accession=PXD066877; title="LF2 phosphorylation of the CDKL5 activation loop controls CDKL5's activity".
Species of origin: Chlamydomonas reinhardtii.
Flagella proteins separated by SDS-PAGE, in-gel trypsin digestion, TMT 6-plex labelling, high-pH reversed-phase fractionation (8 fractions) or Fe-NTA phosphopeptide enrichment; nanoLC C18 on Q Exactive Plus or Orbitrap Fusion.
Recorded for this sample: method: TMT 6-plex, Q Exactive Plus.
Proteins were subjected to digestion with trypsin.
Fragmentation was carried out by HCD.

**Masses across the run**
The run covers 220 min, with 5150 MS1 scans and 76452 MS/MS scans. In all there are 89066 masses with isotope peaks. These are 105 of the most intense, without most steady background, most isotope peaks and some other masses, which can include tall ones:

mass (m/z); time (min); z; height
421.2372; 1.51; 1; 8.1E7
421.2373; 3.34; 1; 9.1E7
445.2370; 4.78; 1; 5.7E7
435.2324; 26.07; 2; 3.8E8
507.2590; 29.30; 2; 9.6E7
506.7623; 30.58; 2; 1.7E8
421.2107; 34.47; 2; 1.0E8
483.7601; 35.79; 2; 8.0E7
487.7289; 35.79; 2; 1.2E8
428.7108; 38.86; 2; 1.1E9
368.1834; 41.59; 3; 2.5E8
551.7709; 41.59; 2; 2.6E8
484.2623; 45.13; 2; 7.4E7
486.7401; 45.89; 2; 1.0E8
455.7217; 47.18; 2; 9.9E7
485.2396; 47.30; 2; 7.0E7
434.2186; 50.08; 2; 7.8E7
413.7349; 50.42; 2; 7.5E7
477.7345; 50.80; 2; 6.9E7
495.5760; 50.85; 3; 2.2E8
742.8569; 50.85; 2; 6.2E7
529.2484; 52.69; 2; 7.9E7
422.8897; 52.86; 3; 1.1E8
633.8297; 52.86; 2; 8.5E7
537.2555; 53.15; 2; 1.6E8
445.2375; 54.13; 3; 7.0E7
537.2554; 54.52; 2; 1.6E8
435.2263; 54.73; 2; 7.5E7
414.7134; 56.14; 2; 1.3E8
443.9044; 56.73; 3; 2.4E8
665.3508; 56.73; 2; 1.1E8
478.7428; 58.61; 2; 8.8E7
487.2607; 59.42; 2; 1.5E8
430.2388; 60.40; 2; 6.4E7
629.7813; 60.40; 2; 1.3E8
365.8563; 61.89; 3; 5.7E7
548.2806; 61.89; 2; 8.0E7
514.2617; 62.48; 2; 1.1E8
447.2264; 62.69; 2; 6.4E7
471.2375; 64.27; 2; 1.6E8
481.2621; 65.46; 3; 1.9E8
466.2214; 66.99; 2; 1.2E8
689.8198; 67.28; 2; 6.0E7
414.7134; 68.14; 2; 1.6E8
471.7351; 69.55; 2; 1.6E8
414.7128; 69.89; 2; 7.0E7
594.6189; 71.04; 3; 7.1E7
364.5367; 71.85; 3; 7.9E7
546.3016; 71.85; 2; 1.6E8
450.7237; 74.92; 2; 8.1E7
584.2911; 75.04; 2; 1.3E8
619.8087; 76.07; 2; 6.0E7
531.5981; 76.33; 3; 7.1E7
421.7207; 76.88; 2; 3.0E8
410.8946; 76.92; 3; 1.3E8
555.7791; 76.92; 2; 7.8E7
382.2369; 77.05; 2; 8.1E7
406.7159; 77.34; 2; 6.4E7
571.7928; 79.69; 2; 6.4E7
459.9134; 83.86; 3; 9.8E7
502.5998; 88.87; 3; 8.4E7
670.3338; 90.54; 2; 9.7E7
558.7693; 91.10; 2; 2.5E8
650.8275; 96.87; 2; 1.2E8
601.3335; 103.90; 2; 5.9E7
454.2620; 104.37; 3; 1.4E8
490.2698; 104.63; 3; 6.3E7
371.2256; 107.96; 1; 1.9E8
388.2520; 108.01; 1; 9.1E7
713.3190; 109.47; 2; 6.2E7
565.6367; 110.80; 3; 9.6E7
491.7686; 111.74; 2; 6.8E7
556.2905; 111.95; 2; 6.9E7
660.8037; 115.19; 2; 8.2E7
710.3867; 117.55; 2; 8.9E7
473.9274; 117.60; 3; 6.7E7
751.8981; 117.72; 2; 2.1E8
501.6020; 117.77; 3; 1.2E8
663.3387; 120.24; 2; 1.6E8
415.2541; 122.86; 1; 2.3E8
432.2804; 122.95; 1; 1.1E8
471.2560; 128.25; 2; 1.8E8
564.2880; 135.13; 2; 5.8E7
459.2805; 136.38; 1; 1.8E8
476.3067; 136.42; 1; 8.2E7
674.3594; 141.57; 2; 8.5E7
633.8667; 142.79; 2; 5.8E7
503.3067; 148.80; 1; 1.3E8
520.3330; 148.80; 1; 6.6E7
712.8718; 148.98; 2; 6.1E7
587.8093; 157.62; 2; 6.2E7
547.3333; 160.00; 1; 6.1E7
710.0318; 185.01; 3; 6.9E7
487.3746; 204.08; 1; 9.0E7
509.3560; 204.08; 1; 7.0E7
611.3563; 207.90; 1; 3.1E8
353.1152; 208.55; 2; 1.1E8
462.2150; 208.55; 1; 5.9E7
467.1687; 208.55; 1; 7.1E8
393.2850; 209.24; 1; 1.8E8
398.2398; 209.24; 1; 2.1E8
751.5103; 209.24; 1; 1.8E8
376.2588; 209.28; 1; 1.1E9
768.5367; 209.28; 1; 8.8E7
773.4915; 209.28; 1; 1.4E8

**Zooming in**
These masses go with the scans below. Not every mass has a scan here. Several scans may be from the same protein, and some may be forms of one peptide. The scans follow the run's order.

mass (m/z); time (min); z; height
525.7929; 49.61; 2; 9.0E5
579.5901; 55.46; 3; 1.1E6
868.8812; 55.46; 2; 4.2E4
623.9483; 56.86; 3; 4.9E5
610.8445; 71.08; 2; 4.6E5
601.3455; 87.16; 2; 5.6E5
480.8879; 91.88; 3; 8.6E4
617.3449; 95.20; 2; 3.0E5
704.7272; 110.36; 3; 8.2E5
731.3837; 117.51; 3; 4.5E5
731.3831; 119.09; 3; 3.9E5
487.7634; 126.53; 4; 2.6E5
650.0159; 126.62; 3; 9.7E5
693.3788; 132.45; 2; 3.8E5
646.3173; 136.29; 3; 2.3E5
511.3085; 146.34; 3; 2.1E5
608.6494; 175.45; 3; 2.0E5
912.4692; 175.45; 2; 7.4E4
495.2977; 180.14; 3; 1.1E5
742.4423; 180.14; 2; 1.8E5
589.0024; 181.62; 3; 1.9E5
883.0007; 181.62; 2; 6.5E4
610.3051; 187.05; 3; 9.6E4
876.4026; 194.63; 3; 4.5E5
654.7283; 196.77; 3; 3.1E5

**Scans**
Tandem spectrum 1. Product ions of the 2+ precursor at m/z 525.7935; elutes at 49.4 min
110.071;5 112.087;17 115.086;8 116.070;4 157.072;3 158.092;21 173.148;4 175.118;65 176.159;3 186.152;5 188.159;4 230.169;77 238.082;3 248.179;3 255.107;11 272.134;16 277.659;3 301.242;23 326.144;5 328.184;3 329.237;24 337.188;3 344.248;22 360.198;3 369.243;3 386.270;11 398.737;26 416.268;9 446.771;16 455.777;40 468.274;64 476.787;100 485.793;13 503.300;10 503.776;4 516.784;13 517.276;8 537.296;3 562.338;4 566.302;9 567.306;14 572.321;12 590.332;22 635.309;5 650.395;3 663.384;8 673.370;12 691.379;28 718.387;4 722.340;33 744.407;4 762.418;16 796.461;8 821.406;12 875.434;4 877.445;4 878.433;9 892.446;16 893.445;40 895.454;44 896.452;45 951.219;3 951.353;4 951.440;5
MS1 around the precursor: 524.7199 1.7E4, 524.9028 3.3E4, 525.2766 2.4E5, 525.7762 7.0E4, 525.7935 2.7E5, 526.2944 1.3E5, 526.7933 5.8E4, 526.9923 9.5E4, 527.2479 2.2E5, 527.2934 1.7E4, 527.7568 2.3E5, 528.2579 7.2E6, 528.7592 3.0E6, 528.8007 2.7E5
Fragment annotation: 175.118 is y1 +R, 360.198 is y3 +AN, 635.309 is y6 +SST, 722.340 is y7 +S, 329.237 is b1 +[+229.1629]-V, 416.268 is b2 +S, 503.300 is b3 +S, 590.332 is b4 +S, 691.379 is b5 +T, 762.418 is b6 +A, 158.092 is y1-NH3, 272.134 is y2-NH3, 572.321 is b4-H2O, 673.370 is b5-H2O, 744.407 is b6-H2O, 301.242 is a1, 562.338 is a4, 663.384 is a5, 516.784 is prec-H2O++, 517.276 is prec-NH3++, 112.087 is R-NH3 immonium, 230.169 is cleaved tag
Sequence: [+229.1629]-VSSSTANR
Confidence: 99%

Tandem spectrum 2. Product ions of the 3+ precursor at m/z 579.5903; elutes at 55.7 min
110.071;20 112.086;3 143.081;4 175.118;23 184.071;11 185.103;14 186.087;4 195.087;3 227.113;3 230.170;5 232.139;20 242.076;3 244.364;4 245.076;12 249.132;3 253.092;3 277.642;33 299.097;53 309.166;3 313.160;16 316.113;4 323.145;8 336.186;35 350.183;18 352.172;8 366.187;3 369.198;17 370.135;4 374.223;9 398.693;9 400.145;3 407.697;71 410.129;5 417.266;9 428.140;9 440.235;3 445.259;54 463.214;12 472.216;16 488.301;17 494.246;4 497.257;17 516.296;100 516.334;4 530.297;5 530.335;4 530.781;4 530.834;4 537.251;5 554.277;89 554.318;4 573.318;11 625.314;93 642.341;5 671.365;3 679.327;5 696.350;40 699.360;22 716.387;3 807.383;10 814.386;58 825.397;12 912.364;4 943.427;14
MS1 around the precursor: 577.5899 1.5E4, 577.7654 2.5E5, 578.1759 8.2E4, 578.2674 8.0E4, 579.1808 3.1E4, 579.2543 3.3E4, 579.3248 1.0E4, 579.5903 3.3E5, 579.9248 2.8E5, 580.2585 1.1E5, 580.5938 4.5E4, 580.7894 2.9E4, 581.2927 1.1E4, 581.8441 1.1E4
Fragment annotation: 175.118 is y1 +R, 232.139 is y2 +G, 369.198 is y3 +H, 185.103 is y3++, 440.235 is y4 +A, 497.257 is y5 +G, 249.132 is y5++, 554.277 is y6 +G, 277.642 is y6++, 625.314 is y7 +A, 313.160 is y7++, 696.350 is y8 +A, 825.397 is y9 +E, 374.223 is b2 +[+229.1629]-GS, 445.259 is b3 +A, 516.296 is b4 +A, 573.318 is b5 +G, 912.364 is b8 +S[+79.9663]GD, 352.172 is y3-NH3, 537.251 is y6-NH3, 679.327 is y8-NH3, 807.383 is y9-H2O, 642.341 is b6-H3PO4, 699.360 is b7-H3PO4, 814.386 is b8-H3PO4, 943.427 is b9-H3PO4, 417.266 is a3, 488.301 is a4, 143.081 is internal AA, 186.087 is internal AGG, 195.087 is internal HG, 245.076 is internal DE, 316.113 is internal DEA, 323.145 is internal GGAH, 110.071 is H immonium, 112.086 is R-NH3 immonium, 230.170 is cleaved tag
Sequence: [+229.1629]-GSAAGS[+79.9663]GDEAAGGAHGR
Confidence: 99%

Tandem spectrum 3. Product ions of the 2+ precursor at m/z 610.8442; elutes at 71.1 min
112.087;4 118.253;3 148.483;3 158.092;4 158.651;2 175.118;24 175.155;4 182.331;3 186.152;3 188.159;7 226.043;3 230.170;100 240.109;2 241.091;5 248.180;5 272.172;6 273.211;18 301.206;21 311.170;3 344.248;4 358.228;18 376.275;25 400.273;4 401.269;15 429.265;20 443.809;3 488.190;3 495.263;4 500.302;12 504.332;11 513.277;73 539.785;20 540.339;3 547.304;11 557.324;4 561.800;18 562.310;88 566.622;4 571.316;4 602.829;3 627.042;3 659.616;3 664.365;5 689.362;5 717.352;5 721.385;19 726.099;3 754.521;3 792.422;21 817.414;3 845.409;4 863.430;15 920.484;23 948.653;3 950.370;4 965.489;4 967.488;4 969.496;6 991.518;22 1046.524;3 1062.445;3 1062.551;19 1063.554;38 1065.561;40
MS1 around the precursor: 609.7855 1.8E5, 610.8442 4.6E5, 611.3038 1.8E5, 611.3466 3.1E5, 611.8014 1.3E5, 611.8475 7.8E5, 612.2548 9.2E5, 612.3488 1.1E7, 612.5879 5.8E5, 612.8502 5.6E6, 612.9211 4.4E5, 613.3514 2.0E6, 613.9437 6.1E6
Fragment annotation: 376.275 is y1 +K[+229.1629], 504.332 is y2 +Q, 664.365 is y3 +C[+57.0215], 721.385 is y4 +G, 792.422 is y5 +A, 920.484 is y7 +GA, 301.206 is b1 +[+229.1629]-A, 358.228 is b2 +G, 429.265 is b3 +A, 500.302 is b4 +A, 557.324 is b5 +G, 717.352 is b6 +C[+57.0215], 845.409 is b7 +Q, 273.211 is a1, 401.269 is a3, 689.362 is a6, 817.414 is a7, 230.170 is cleaved tag
Sequence: [+229.1629]-AGAAGC[+57.0215]QK[+229.1629]
Confidence: 99%

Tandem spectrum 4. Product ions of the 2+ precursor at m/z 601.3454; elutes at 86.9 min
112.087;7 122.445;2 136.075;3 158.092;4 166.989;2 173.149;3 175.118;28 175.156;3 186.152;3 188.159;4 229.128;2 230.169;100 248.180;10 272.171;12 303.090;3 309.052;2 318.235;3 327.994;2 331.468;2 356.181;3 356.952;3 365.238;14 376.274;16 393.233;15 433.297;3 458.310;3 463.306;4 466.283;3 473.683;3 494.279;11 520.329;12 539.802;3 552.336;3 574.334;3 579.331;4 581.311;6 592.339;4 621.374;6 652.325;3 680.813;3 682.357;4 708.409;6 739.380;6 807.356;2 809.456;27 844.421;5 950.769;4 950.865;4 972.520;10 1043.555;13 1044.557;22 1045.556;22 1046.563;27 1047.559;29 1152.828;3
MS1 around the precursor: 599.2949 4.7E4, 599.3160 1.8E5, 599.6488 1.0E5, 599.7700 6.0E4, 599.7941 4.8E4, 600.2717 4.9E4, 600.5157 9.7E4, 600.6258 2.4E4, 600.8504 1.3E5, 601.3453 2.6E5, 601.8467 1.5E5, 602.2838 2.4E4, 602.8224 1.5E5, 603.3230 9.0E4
Fragment annotation: 376.274 is y1 +K[+229.1629], 463.306 is y2 +S, 520.329 is y3 +G, 621.374 is y4 +T, 708.409 is y5 +S, 809.456 is y6 +T, 393.233 is b1 +[+229.1629]-Y, 494.279 is b2 +T, 581.311 is b3 +S, 682.357 is b4 +T, 739.380 is b5 +G, 365.238 is a1, 466.283 is a2, 592.339 is prec-H2O++, 136.075 is Y immonium, 230.169 is cleaved tag
Sequence: [+229.1629]-YTSTGSK[+229.1629]
Confidence: 99%

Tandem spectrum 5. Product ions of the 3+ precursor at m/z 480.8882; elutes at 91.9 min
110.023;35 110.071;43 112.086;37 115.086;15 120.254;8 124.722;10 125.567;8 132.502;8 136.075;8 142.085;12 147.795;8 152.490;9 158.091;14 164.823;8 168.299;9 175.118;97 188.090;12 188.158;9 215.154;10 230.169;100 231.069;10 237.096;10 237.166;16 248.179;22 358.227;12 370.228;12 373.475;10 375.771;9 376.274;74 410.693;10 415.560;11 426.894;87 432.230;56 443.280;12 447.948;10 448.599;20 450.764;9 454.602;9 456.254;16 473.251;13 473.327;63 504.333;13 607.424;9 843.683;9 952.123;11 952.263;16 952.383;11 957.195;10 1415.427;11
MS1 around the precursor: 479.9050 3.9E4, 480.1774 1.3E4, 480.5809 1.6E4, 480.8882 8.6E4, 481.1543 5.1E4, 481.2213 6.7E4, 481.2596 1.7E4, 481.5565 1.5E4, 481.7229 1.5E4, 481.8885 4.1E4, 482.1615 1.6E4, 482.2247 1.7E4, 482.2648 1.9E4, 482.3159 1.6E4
Fragment annotation: none made
Sequence: no confident match

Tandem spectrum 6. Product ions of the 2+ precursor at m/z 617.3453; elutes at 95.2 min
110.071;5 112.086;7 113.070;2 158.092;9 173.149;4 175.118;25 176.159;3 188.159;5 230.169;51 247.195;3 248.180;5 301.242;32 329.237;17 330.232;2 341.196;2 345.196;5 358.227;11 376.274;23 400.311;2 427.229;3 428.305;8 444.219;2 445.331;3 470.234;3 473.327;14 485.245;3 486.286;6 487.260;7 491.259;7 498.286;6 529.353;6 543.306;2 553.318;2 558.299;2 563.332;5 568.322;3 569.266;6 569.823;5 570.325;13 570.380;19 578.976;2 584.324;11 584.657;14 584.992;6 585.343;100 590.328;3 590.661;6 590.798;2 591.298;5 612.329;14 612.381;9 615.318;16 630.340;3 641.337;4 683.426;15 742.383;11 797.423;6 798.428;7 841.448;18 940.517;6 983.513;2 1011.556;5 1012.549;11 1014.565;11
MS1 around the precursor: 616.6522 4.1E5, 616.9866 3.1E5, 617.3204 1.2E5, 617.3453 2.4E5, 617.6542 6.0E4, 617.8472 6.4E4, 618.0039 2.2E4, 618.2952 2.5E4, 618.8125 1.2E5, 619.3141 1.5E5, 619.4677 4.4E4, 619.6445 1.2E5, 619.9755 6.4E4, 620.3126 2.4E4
Fragment annotation: 175.118 is y1 +R, 487.260 is y5, 558.299 is y6 +A, 329.237 is b1 +[+229.1629]-V, 428.305 is b2 +V, 529.353 is b3 +T, 158.092 is y1-NH3, 470.234 is y5-NH3, 641.337 is y7-CH4SO, 742.383 is y8-CH4SO, 841.448 is y9-CH4SO, 444.219 is y9-H2O++, 683.426 is b5-CH4SO, 301.242 is a1, 400.311 is a2, 585.343 is prec-CH4SO++, 112.086 is R-NH3 immonium, 230.169 is cleaved tag
Sequence: [+229.1629]-VVTM[+15.9949]APGTGR
Confidence: 99%

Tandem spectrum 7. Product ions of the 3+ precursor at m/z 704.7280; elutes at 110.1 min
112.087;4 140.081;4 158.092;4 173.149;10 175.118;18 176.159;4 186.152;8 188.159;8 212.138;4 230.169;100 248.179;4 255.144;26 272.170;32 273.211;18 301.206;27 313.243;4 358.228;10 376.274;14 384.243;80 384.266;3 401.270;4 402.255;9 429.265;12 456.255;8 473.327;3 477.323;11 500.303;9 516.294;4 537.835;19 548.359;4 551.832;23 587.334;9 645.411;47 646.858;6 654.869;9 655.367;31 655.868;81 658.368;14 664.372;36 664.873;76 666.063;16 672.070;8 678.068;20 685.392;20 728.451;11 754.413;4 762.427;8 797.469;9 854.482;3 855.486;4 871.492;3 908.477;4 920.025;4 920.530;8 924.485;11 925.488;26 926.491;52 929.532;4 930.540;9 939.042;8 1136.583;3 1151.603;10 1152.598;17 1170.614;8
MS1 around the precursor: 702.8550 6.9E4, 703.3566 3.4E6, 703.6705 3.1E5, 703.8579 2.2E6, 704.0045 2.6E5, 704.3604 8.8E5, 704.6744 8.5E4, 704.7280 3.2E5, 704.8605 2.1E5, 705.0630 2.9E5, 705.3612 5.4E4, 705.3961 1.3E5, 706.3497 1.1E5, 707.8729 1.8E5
Fragment annotation: 376.274 is y1 +K[+229.1629], 477.323 is y2 +T, 548.359 is y3 +A, 645.411 is y4 +P, 301.206 is b1 +[+229.1629]-A, 358.228 is b2 +G, 429.265 is b3 +A, 500.303 is b4 +A, 658.368 is b6 +GT, 551.832 is b8++ +SK[+229.1629], 728.451 is y5-H3PO4, 685.392 is b11-H3PO4++, 273.211 is a1, 401.270 is a3, 672.070 is prec-H3PO4+++, 230.169 is cleaved tag
Sequence: [+229.1629]-AGAAGTSK[+229.1629]PST[+79.9663]PATK[+229.1629]
Confidence: 85%
Not ruled out: [+229.1629]-AGAAGTSK[+229.1629]PS[+79.9663]TPATK[+229.1629] [5%]; [+229.1629]-AGAAGTS[+79.9663]K[+229.1629]PSTPATK[+229.1629] [5%]
Localization is not certain.

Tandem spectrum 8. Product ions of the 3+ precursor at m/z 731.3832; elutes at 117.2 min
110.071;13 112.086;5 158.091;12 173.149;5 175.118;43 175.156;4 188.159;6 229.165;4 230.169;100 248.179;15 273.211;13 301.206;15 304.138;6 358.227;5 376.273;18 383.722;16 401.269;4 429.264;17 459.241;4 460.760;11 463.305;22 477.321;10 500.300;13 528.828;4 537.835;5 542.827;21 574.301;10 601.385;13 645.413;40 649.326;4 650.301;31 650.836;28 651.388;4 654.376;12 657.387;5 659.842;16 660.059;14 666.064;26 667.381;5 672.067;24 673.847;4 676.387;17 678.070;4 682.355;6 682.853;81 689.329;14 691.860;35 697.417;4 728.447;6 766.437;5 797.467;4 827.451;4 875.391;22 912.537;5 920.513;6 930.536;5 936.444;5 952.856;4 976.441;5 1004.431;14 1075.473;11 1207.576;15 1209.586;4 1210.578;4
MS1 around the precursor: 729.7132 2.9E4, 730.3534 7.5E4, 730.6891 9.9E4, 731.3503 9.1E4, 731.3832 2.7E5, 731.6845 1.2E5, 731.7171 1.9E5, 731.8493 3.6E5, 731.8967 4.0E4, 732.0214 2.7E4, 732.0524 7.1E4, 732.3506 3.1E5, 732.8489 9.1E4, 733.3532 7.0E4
Fragment annotation: 376.273 is y1 +K[+229.1629], 477.321 is y2 +T, 645.413 is y4 +PA, 301.206 is b1 +[+229.1629]-A, 358.227 is b2 +G, 429.264 is b3 +A, 500.300 is b4 +A, 728.447 is y5-H3PO4, 912.537 is y7-H3PO4, 542.827 is b8-H3PO4++, 273.211 is a1, 401.269 is a3, 230.169 is cleaved tag
Sequence: [+229.1629]-AGAAGTS[+79.9663]K[+229.1629]PST[+79.9663]PATK[+229.1629]
Confidence: 50%
Not ruled out: [+229.1629]-AGAAGT[+79.9663]SK[+229.1629]PST[+79.9663]PATK[+229.1629] [35%]; [+229.1629]-AGAAGTS[+79.9663]K[+229.1629]PS[+79.9663]TPATK[+229.1629] [5%]; [+229.1629]-AGAAGT[+79.9663]SK[+229.1629]PS[+79.9663]TPATK[+229.1629] [5%]
Localization is not certain.

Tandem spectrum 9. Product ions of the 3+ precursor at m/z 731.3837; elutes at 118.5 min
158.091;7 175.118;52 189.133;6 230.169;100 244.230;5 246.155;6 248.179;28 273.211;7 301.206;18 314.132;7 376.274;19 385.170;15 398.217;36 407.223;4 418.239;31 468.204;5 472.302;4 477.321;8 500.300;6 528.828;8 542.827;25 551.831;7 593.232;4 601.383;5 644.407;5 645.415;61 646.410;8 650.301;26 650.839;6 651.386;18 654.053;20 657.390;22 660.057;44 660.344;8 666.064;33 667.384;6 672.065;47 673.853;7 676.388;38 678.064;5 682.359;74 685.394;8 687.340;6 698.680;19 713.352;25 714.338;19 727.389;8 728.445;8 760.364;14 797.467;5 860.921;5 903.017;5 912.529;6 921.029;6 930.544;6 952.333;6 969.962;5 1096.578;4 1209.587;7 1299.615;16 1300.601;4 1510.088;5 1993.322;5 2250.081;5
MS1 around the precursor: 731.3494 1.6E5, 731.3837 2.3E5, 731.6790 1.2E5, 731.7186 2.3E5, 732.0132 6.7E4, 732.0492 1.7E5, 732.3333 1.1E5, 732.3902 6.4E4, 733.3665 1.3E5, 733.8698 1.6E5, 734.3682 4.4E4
Fragment annotation: 376.274 is y1 +K[+229.1629], 477.321 is y2 +T, 645.415 is y4 +PA, 301.206 is b1 +[+229.1629]-A, 500.300 is b4 +GAA, 728.445 is y5-H3PO4, 912.529 is y7-H3PO4, 727.389 is b7-H3PO4, 542.827 is b8-H3PO4++, 273.211 is a1, 472.302 is a4, 230.169 is cleaved tag
Sequence: [+229.1629]-AGAAGT[+79.9663]SK[+229.1629]PST[+79.9663]PATK[+229.1629]
Confidence: 45%
Not ruled out: [+229.1629]-AGAAGTS[+79.9663]K[+229.1629]PST[+79.9663]PATK[+229.1629] [35%]; [+229.1629]-AGAAGT[+79.9663]SK[+229.1629]PS[+79.9663]TPATK[+229.1629] [5%]; [+229.1629]-AGAAGTS[+79.9663]K[+229.1629]PS[+79.9663]TPATK[+229.1629] [5%]
Localization is not certain.

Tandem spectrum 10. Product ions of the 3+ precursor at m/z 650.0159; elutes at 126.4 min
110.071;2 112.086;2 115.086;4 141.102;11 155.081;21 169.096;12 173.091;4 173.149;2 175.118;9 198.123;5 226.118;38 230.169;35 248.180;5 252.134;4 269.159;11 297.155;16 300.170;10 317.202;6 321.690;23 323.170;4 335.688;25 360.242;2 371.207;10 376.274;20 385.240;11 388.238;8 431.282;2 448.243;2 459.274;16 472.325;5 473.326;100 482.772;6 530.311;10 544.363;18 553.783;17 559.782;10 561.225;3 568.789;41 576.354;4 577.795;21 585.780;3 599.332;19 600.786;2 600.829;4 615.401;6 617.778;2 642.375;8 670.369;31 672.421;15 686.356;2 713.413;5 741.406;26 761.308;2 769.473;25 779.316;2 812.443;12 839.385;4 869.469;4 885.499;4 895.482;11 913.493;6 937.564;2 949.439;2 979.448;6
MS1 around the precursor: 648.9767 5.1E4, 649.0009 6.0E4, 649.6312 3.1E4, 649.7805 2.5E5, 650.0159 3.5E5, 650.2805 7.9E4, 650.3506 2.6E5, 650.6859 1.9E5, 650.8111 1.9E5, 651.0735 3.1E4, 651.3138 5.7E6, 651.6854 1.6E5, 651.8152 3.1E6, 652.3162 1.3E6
Fragment annotation: 376.274 is y1 +K[+229.1629], 473.326 is y2 +P, 544.363 is y3 +A, 615.401 is y4 +A, 672.421 is y5 +G, 769.473 is y6 +P, 385.240 is y6++, 937.564 is y8 +PA, 317.202 is b1 +[+229.1629]-S, 388.238 is b2 +A, 459.274 is b3 +A, 530.311 is b4 +A, 839.385 is b7 +S[+79.9663]AA, 599.332 is b5-H3PO4, 670.369 is b6-H3PO4, 741.406 is b7-H3PO4, 812.443 is b8-H3PO4, 913.493 is b9-H3PO4, 360.242 is a2, 431.282 is a3, 141.102 is internal PA-CO, 155.081 is internal PG, 169.096 is internal PA, 173.091 is internal AT, 226.118 is internal APG, 297.155 is internal APGA, 323.170 is internal PAPG, 230.169 is cleaved tag
Sequence: [+229.1629]-SAAAS[+79.9663]AAATPAPGAAPK[+229.1629]
Confidence: 99%

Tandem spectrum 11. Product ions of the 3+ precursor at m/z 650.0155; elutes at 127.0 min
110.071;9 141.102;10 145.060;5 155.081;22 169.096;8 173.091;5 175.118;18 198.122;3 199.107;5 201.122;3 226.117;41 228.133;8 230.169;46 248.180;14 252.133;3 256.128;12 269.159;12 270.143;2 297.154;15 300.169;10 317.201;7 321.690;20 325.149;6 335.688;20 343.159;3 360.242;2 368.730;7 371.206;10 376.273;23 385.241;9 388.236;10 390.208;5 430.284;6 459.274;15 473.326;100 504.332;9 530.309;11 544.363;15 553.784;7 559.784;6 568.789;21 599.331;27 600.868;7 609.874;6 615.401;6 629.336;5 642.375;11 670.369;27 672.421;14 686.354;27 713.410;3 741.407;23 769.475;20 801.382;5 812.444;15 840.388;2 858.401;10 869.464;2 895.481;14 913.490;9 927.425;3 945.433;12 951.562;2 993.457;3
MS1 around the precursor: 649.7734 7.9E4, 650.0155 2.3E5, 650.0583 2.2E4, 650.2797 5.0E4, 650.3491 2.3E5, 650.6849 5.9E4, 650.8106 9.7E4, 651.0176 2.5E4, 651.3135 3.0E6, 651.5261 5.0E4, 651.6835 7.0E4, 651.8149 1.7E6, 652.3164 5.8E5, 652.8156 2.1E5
Same precursor as scan 10. Shared peaks include scan 10's b4, y1, y2, y3, y4, y5, y6 and y6++.
Fragment annotation: 376.273 is y1 +K[+229.1629], 473.326 is y2 +P, 544.363 is y3 +A, 615.401 is y4 +A, 672.421 is y5 +G, 769.475 is y6 +P, 385.241 is y6++, 317.201 is b1 +[+229.1629]-S, 388.236 is b2 +A, 459.274 is b3 +A, 530.309 is b4 +A, 599.331 is b5-H3PO4, 670.369 is b6-H3PO4, 741.407 is b7-H3PO4, 812.444 is b8-H3PO4, 913.490 is b9-H3PO4, 993.457 is b9-H2O, 360.242 is a2, 141.102 is internal PA-CO, 155.081 is internal PG, 169.096 is internal PA, 173.091 is internal AT, 199.107 is internal TP, 226.117 is internal APG, 252.133 is internal ATP-H2O, 270.143 is internal ATP, 297.154 is internal APGA, 230.169 is cleaved tag
Sequence: [+229.1629]-SAAAS[+79.9663]AAATPAPGAAPK[+229.1629]
Confidence: 99%

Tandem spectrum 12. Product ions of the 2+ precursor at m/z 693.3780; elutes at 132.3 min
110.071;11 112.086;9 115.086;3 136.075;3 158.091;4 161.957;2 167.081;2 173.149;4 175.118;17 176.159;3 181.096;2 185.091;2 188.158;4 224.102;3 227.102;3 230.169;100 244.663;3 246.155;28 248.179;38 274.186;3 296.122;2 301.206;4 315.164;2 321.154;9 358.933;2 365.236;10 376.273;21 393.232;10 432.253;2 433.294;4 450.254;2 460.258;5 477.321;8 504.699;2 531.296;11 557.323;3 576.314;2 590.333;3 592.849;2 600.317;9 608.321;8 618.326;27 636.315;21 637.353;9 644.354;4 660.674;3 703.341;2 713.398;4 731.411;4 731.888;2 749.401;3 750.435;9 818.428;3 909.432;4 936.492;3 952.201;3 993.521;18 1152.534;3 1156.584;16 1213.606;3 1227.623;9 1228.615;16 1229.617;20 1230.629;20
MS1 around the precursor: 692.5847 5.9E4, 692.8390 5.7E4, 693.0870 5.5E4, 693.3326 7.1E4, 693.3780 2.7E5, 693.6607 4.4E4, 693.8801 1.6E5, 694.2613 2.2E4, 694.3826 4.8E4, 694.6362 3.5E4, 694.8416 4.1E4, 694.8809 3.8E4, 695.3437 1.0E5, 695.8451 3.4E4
Fragment annotation: 376.273 is y1 +K[+229.1629], 477.321 is y2 +T, 637.353 is y3 +C[+57.0215], 750.435 is y4 +L, 936.492 is y6 +GE, 993.521 is y7 +G, 393.232 is b1 +[+229.1629]-Y, 450.254 is b2 +G, 636.315 is b4 +GE, 749.401 is b5 +L, 909.432 is b6 +C[+57.0215], 365.236 is a1, 608.321 is a4, 136.075 is Y immonium, 230.169 is cleaved tag
Sequence: [+229.1629]-YGGELC[+57.0215]TK[+229.1629]
Confidence: 99%

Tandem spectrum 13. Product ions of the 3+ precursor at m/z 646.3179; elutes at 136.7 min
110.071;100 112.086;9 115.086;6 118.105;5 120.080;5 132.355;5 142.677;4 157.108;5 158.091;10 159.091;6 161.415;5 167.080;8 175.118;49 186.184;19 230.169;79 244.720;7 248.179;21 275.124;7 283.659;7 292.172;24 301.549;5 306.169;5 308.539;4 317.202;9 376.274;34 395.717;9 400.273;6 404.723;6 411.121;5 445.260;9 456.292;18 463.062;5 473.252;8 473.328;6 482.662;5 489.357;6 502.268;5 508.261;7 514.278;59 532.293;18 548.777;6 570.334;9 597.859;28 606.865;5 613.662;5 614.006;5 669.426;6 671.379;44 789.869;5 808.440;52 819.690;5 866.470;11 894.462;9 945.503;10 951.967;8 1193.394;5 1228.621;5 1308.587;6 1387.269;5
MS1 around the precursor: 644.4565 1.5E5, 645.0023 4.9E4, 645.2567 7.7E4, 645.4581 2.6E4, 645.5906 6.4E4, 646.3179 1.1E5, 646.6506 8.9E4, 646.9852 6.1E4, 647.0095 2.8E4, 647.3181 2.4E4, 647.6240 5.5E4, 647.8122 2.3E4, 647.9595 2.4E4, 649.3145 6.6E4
Fragment annotation: 175.118 is y1 +R, 456.292 is y4 +PLA, 570.334 is y5 +N, 671.379 is y6 +T, 808.440 is y7 +H, 404.723 is y7++, 945.503 is y8 +H, 473.252 is y8++, 1228.621 is y10 +PW, 317.202 is b1 +[+229.1629]-S, 445.260 is b2 +Q, 157.108 is y1-H2O, 158.091 is y1-NH3, 395.717 is y7-H2O++, 514.278 is b3-H3PO4, 894.462 is b6-H3PO4, 613.662 is prec-H3PO4+++, 275.124 is internal HH, 110.071 is H immonium, 112.086 is R-NH3 immonium, 159.091 is W immonium, 230.169 is cleaved tag
Sequence: [+229.1629]-SQS[+79.9663]PPWHHTNPLAR
Confidence: 99%

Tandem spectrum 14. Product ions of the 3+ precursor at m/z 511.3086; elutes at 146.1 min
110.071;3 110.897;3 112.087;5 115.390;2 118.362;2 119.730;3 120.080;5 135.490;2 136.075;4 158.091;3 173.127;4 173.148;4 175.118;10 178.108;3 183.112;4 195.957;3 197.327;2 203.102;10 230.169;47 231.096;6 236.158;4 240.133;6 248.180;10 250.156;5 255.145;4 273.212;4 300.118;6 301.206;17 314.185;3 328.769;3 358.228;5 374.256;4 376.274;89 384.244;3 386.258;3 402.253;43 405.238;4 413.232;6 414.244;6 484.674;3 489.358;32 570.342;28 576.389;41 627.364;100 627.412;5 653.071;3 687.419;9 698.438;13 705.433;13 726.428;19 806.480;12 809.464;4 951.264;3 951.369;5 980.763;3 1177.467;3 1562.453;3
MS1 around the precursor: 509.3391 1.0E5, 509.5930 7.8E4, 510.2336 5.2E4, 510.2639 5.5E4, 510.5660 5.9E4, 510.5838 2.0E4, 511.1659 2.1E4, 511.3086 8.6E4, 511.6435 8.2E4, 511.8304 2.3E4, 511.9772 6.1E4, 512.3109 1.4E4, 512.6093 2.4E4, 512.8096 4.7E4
Fragment annotation: 376.274 is y1 +K[+229.1629], 489.358 is y2 +I, 576.389 is y3 +S, 705.433 is y4 +E, 806.480 is y5 +T, 301.206 is b1 +[+229.1629]-A, 402.253 is b2 +T, 570.342 is b4 +PA, 627.364 is b5 +G, 726.428 is b6 +V, 687.419 is y4-H2O, 384.244 is b2-H2O, 809.464 is b7-H2O, 273.212 is a1, 374.256 is a2, 698.438 is a6, 203.102 is internal TE-CO, 231.096 is internal TE, 230.169 is cleaved tag
Sequence: [+229.1629]-ATPAGVTESIK[+229.1629]
Confidence: 99%

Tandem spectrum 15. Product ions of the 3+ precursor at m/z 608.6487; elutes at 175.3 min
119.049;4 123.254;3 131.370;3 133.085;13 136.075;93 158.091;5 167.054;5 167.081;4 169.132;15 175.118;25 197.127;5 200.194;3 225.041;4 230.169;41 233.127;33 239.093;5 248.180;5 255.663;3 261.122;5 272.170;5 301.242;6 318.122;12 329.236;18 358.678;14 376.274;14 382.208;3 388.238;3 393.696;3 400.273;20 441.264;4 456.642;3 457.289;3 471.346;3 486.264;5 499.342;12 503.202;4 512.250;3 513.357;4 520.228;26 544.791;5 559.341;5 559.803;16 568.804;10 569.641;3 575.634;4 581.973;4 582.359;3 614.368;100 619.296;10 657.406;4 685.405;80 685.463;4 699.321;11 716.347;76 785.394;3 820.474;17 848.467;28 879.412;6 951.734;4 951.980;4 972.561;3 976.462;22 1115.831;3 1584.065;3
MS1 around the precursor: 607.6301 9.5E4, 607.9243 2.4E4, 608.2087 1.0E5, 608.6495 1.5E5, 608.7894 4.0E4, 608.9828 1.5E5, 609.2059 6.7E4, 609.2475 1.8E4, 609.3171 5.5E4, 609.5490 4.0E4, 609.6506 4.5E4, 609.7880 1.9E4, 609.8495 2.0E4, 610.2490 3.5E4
Fragment annotation: 175.118 is y1 +R, 520.228 is y4 +GQC[+57.0215], 619.296 is y5 +V, 716.347 is y6 +P, 358.678 is y6++, 879.412 is y7 +Y, 976.462 is y8 +P, 329.236 is b1 +[+229.1629]-V, 400.273 is b2 +A, 499.342 is b3 +V, 614.368 is b4 +D, 685.405 is b5 +A, 848.467 is b6 +Y, 158.091 is y1-NH3, 318.122 is y2-NH3, 503.202 is y4-NH3, 699.321 is y6-NH3, 301.242 is a1, 471.346 is a3, 657.406 is a5, 820.474 is a6, 169.132 is internal PV-CO, 197.127 is internal PV, 233.127 is internal YP-CO, 261.122 is internal YP, 382.208 is internal PVGQ, 136.075 is Y immonium, 230.169 is cleaved tag
Sequence: [+229.1629]-VAVDAYPYPVGQC[+57.0215]R
Confidence: 99%

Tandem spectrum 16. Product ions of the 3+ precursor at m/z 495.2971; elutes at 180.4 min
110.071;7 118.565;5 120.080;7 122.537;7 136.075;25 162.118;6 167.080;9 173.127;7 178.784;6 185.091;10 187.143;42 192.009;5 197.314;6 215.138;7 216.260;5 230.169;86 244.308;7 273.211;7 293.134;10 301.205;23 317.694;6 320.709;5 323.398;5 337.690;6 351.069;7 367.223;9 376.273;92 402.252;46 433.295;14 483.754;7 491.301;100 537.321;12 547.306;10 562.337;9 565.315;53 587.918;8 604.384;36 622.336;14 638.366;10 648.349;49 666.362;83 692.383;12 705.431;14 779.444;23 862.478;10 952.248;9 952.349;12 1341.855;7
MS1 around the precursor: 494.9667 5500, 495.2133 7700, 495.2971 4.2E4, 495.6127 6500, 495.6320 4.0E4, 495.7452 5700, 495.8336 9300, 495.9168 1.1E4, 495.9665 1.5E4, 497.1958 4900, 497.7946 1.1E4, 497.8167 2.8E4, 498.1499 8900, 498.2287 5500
Fragment annotation: 376.273 is y1 +K[+229.1629], 491.301 is y2 +D, 604.384 is y3 +L, 705.431 is y4 +T, 301.205 is b1 +[+229.1629]-A, 402.252 is b2 +T, 565.315 is b3 +Y, 666.362 is b4 +T, 779.444 is b5 +L, 547.306 is b3-H2O, 648.349 is b4-H2O, 862.478 is b6-H2O, 273.211 is a1, 537.321 is a3, 638.366 is a4, 187.143 is internal TL-CO, 215.138 is internal TL, 136.075 is Y immonium, 230.169 is cleaved tag
Sequence: [+229.1629]-ATYTLTLDK[+229.1629]
Confidence: 99%

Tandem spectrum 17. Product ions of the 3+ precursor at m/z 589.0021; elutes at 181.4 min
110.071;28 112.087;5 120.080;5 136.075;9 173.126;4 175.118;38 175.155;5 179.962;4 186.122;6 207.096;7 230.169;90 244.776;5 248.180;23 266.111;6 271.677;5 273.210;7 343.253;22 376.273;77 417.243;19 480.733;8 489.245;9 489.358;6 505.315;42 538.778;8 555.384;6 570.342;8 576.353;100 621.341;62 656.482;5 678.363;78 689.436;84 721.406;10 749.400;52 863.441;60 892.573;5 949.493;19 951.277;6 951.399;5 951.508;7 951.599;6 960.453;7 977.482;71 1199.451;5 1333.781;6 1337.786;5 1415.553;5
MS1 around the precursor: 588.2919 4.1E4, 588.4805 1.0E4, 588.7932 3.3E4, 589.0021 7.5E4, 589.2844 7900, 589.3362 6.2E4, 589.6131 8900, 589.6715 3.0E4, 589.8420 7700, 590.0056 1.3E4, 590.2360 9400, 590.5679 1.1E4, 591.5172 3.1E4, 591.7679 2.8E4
Fragment annotation: 376.273 is y1 +K[+229.1629], 505.315 is y2 +E, 576.353 is y3 +A, 689.436 is y4 +I, 343.253 is b1 +[+229.1629]-L, 621.341 is b3 +YD, 678.363 is b4 +G, 749.400 is b5 +A, 863.441 is b6 +N, 977.482 is b7 +N, 960.453 is b7-NH3, 721.406 is a5, 949.493 is a7, 136.075 is Y immonium, 230.169 is cleaved tag
Sequence: [+229.1629]-LYDGANNVIAEK[+229.1629]
Confidence: 99%

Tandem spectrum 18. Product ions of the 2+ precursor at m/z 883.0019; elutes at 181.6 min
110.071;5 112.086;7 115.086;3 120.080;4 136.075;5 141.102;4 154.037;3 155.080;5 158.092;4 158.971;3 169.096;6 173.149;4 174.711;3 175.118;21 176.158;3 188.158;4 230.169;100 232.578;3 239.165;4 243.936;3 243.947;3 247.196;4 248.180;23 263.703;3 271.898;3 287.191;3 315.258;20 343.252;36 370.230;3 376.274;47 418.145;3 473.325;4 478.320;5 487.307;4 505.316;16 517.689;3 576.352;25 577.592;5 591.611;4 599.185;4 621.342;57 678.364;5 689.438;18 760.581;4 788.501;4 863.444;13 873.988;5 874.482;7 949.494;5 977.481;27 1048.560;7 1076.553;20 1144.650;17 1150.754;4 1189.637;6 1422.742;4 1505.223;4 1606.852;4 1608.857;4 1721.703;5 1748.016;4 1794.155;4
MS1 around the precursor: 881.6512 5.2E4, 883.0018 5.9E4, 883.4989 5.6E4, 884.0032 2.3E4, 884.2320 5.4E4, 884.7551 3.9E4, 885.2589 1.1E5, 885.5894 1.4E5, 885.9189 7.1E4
The same neutral mass as scan 17, at another charge and at about the same time. Shared peaks include that scan's b3, b4, b6, b7, y1, y2, y3 and y4.
Fragment annotation: 376.274 is y1 +K[+229.1629], 505.316 is y2 +E, 576.352 is y3 +A, 689.438 is y4 +I, 788.501 is y5 +V, 1144.650 is y9, 1422.742 is y11 +YD, 343.252 is b1 +[+229.1629]-L, 621.342 is b3 +YD, 678.364 is b4 +G, 863.444 is b6 +AN, 977.481 is b7 +N, 1076.553 is b8 +V, 1189.637 is b9 +I, 487.307 is y2-H2O, 315.258 is a1, 478.320 is a2, 949.494 is a7, 1048.560 is a8, 873.988 is prec-H2O++, 874.482 is prec-NH3++, 136.075 is Y immonium, 230.169 is cleaved tag
Sequence: [+229.1629]-LYDGANNVIAEK[+229.1629]
Confidence: 99%

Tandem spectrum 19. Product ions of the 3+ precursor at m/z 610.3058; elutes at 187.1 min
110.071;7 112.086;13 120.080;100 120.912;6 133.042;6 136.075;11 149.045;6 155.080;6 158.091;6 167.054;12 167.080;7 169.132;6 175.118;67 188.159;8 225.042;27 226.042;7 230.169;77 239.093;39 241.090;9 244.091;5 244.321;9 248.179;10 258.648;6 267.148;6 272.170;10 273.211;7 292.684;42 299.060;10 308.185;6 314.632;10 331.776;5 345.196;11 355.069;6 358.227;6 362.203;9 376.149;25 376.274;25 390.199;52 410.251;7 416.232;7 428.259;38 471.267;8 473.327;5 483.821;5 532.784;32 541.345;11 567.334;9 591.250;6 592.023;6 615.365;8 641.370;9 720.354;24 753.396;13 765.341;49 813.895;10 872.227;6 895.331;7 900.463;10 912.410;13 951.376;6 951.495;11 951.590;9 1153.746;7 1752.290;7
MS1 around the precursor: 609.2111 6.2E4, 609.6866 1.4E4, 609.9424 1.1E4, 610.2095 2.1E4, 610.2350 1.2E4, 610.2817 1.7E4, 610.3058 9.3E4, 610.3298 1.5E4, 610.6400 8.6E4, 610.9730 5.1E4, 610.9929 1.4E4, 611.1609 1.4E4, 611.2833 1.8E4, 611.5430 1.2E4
Fragment annotation: 175.118 is y1 +R, 428.259 is y4 +PGV, 292.684 is y5++ +R, 532.784 is y9++, 720.354 is y12++ +PYD, 390.199 is b1 +[+229.1629]-C[+57.0215], 765.341 is b4 +PYD, 912.410 is b5 +F, 158.091 is y1-NH3, 410.251 is y4-H2O, 567.334 is y5-NH3, 753.396 is y7-NH3, 900.463 is y8-NH3, 362.203 is a1, 155.080 is internal PG, 376.149 is internal PYD, 112.086 is R-NH3 immonium, 120.080 is F immonium, 133.042 is C(cam) immonium, 136.075 is Y immonium, 230.169 is cleaved tag
Sequence: [+229.1629]-C[+57.0215]PYDFFADRPGVR
Confidence: 99%

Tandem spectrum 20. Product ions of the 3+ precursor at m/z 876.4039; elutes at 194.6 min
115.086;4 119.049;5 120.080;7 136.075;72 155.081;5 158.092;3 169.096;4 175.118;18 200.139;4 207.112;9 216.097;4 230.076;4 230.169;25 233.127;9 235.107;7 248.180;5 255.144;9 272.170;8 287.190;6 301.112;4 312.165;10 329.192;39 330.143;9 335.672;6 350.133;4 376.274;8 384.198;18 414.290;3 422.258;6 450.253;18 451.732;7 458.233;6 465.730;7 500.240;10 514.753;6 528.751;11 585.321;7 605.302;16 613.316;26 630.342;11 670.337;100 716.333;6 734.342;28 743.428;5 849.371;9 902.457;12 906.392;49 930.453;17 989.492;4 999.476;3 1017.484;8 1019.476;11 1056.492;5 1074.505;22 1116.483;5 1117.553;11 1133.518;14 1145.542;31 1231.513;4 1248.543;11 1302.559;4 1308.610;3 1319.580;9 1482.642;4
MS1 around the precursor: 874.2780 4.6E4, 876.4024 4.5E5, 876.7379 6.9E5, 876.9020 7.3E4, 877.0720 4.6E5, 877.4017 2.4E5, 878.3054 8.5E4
Fragment annotation: 175.118 is y1 +R, 272.170 is y2 +P, 329.192 is y3 +G, 458.233 is y4 +E, 605.302 is y5 +F, 734.342 is y6 +E, 849.371 is y7 +D, 906.392 is y8 +G, 1019.476 is y9 +L, 1133.518 is y10 +N, 1248.543 is y11 +D, 1319.580 is y12 +A, 1482.642 is y13 +Y, 287.190 is b1 +[+229.1629]-G, 450.253 is b2 +Y, 613.316 is b3 +Y, 670.337 is b4 +G, 930.453 is b6 +PY, 1017.484 is b7 +S, 1074.505 is b8 +G, 1145.542 is b9 +A, 1308.610 is b10 +Y, 158.092 is y1-NH3, 255.144 is y2-NH3, 312.165 is y3-NH3, 716.333 is y6-H2O, 1116.483 is y10-NH3, 1231.513 is y11-NH3, 1302.559 is y12-NH3, 999.476 is b7-H2O, 1056.492 is b8-H2O, 422.258 is a2, 585.321 is a3, 902.457 is a6, 989.492 is a7, 1117.553 is a9, 155.081 is internal GP, 207.112 is internal AY-CO, 216.097 is internal SGA, 230.076 is internal DN, 235.107 is internal AY, 301.112 is internal ADN, 350.133 is internal YAD, 120.080 is F immonium, 136.075 is Y immonium, 230.169 is cleaved tag
Sequence: [+229.1629]-GYYGPYSGAYADNLGDEFEGPR
Confidence: 99%

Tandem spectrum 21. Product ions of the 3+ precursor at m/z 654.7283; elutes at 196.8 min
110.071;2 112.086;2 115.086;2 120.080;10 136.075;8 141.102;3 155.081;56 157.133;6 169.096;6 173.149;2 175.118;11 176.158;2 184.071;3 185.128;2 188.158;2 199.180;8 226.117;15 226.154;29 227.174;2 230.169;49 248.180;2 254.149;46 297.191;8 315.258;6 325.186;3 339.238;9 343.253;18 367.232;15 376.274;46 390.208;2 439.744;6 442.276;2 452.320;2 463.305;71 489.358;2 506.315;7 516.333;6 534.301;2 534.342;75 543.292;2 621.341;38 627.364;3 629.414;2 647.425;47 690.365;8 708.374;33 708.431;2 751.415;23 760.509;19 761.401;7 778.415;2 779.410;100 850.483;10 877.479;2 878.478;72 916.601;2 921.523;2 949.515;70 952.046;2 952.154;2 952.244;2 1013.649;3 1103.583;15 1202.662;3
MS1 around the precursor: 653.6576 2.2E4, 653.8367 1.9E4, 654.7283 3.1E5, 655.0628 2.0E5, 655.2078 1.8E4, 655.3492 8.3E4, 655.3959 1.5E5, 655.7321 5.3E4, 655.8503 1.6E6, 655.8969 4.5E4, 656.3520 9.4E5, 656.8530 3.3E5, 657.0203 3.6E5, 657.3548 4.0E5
Fragment annotation: 376.274 is y1 +K[+229.1629], 463.305 is y2 +S, 534.342 is y3 +A, 647.425 is y4 +L, 760.509 is y5 +L, 916.601 is y7 +GV, 1013.649 is y8 +P, 343.253 is b1 +[+229.1629]-L, 506.315 is b2 +Y, 621.341 is b3 +D, 708.374 is b4 +S, 779.410 is b5 +A, 878.478 is b6 +V, 949.515 is b7 +A, 1103.583 is b9 +PG, 1202.662 is b10 +V, 516.333 is y3-H2O, 629.414 is y4-H2O, 690.365 is b4-H2O, 761.401 is b5-H2O, 315.258 is a1, 751.415 is a5, 850.483 is a6, 921.523 is a7, 141.102 is internal AP-CO, 155.081 is internal PG, 157.133 is internal LA-CO, 169.096 is internal AP, 185.128 is internal LA, 199.180 is internal LL-CO, 226.117 is internal APG, 227.174 is internal LL, 254.149 is internal PGV, 325.186 is internal VAPG, 367.232 is internal PGVL, 136.075 is Y immonium, 230.169 is cleaved tag
Sequence: [+229.1629]-LYDSAVAPGVLLASK[+229.1629]
Confidence: 99%

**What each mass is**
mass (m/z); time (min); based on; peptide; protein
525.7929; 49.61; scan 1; [+229.1629]-VSSSTANR; Tyrosine-protein kinase ephrin type A/B receptor-like domain-containing protein (A8J9H7)
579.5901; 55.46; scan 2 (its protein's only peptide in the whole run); [+229.1629]-GSAAGS[+79.9663]GDEAAGGAHGR; Uncharacterized protein (A0A2K3D7Y4) (rests on one peptide)
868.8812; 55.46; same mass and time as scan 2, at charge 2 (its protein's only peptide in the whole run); [+229.1629]-GSAAGS[+79.9663]GDEAAGGAHGR; Uncharacterized protein (A0A2K3D7Y4) (rests on one peptide)
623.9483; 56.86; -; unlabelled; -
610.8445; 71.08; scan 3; [+229.1629]-AGAAGC[+57.0215]QK[+229.1629]; Tyrosine-protein kinase ephrin type A/B receptor-like domain-containing protein (A8J9H7)
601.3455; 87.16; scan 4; [+229.1629]-YTSTGSK[+229.1629]; Tyrosine-protein kinase ephrin type A/B receptor-like domain-containing protein (A8J9H7)
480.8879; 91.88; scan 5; unlabelled; -
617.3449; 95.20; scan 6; [+229.1629]-VVTM[+15.9949]APGTGR; Tyrosine-protein kinase ephrin type A/B receptor-like domain-containing protein (A8J9H7)
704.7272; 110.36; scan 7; [+229.1629]-AGAAGTSK[+229.1629]PST[+79.9663]PATK[+229.1629] (site uncertain); Uncharacterized protein (A0A2K3E6N2)
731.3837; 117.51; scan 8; [+229.1629]-AGAAGTS[+79.9663]K[+229.1629]PST[+79.9663]PATK[+229.1629] (site uncertain); Uncharacterized protein (A0A2K3E6N2)
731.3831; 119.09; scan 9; [+229.1629]-AGAAGT[+79.9663]SK[+229.1629]PST[+79.9663]PATK[+229.1629] (site uncertain); Uncharacterized protein (A0A2K3E6N2)
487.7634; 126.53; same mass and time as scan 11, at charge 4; [+229.1629]-SAAAS[+79.9663]AAATPAPGAAPK[+229.1629]; Uncharacterized protein (A0A2K3E6N2)
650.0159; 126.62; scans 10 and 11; [+229.1629]-SAAAS[+79.9663]AAATPAPGAAPK[+229.1629]; Uncharacterized protein (A0A2K3E6N2)
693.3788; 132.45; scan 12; [+229.1629]-YGGELC[+57.0215]TK[+229.1629]; Tyrosine-protein kinase ephrin type A/B receptor-like domain-containing protein (A8J9H7)
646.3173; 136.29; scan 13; [+229.1629]-SQS[+79.9663]PPWHHTNPLAR; Uncharacterized protein (A0A2K3E6N2)
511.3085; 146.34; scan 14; [+229.1629]-ATPAGVTESIK[+229.1629]; Tyrosine-protein kinase ephrin type A/B receptor-like domain-containing protein (A8J9H7)
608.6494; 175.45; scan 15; [+229.1629]-VAVDAYPYPVGQC[+57.0215]R; Tyrosine-protein kinase ephrin type A/B receptor-like domain-containing protein (A8J9H7)
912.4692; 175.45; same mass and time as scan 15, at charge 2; [+229.1629]-VAVDAYPYPVGQC[+57.0215]R; Tyrosine-protein kinase ephrin type A/B receptor-like domain-containing protein (A8J9H7)
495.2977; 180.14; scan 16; [+229.1629]-ATYTLTLDK[+229.1629]; Tyrosine-protein kinase ephrin type A/B receptor-like domain-containing protein (A8J9H7)
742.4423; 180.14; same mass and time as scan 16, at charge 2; [+229.1629]-ATYTLTLDK[+229.1629]; Tyrosine-protein kinase ephrin type A/B receptor-like domain-containing protein (A8J9H7)
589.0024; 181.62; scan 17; [+229.1629]-LYDGANNVIAEK[+229.1629]; Tyrosine-protein kinase ephrin type A/B receptor-like domain-containing protein (A8J9H7)
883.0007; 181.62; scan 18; [+229.1629]-LYDGANNVIAEK[+229.1629]; Tyrosine-protein kinase ephrin type A/B receptor-like domain-containing protein (A8J9H7)
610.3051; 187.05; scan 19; [+229.1629]-C[+57.0215]PYDFFADRPGVR; Tyrosine-protein kinase ephrin type A/B receptor-like domain-containing protein (A8J9H7)
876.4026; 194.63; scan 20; [+229.1629]-GYYGPYSGAYADNLGDEFEGPR; Tyrosine-protein kinase ephrin type A/B receptor-like domain-containing protein (A8J9H7)
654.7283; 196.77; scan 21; [+229.1629]-LYDSAVAPGVLLASK[+229.1629]; Tyrosine-protein kinase ephrin type A/B receptor-like domain-containing protein (A8J9H7)

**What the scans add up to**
- Scans 1, 3, 4, 6, 12, 14, 15, 16, 17, 18, 19, 20 and 21: 12 peptides of Tyrosine-protein kinase ephrin type A/B receptor-like domain-containing protein (CHLRE_16g650600v5, A8J9H7). These scans cover residues 43-51, 131-145, 179-186, 351-357, 363-374, 523-533, 1098-1107, 1201-1214, 1400-1407, 1725-1732, 1771-1792 and 1797-1809 of its 1987 residues.
- Scans 7, 8, 9, 10, 11 and 13: 3 peptides of Uncharacterized protein (CHLRE_01g029350v5, A0A2K3E6N2). These scans cover residues 314-328, 588-604 and 875-888 of its 945 residues.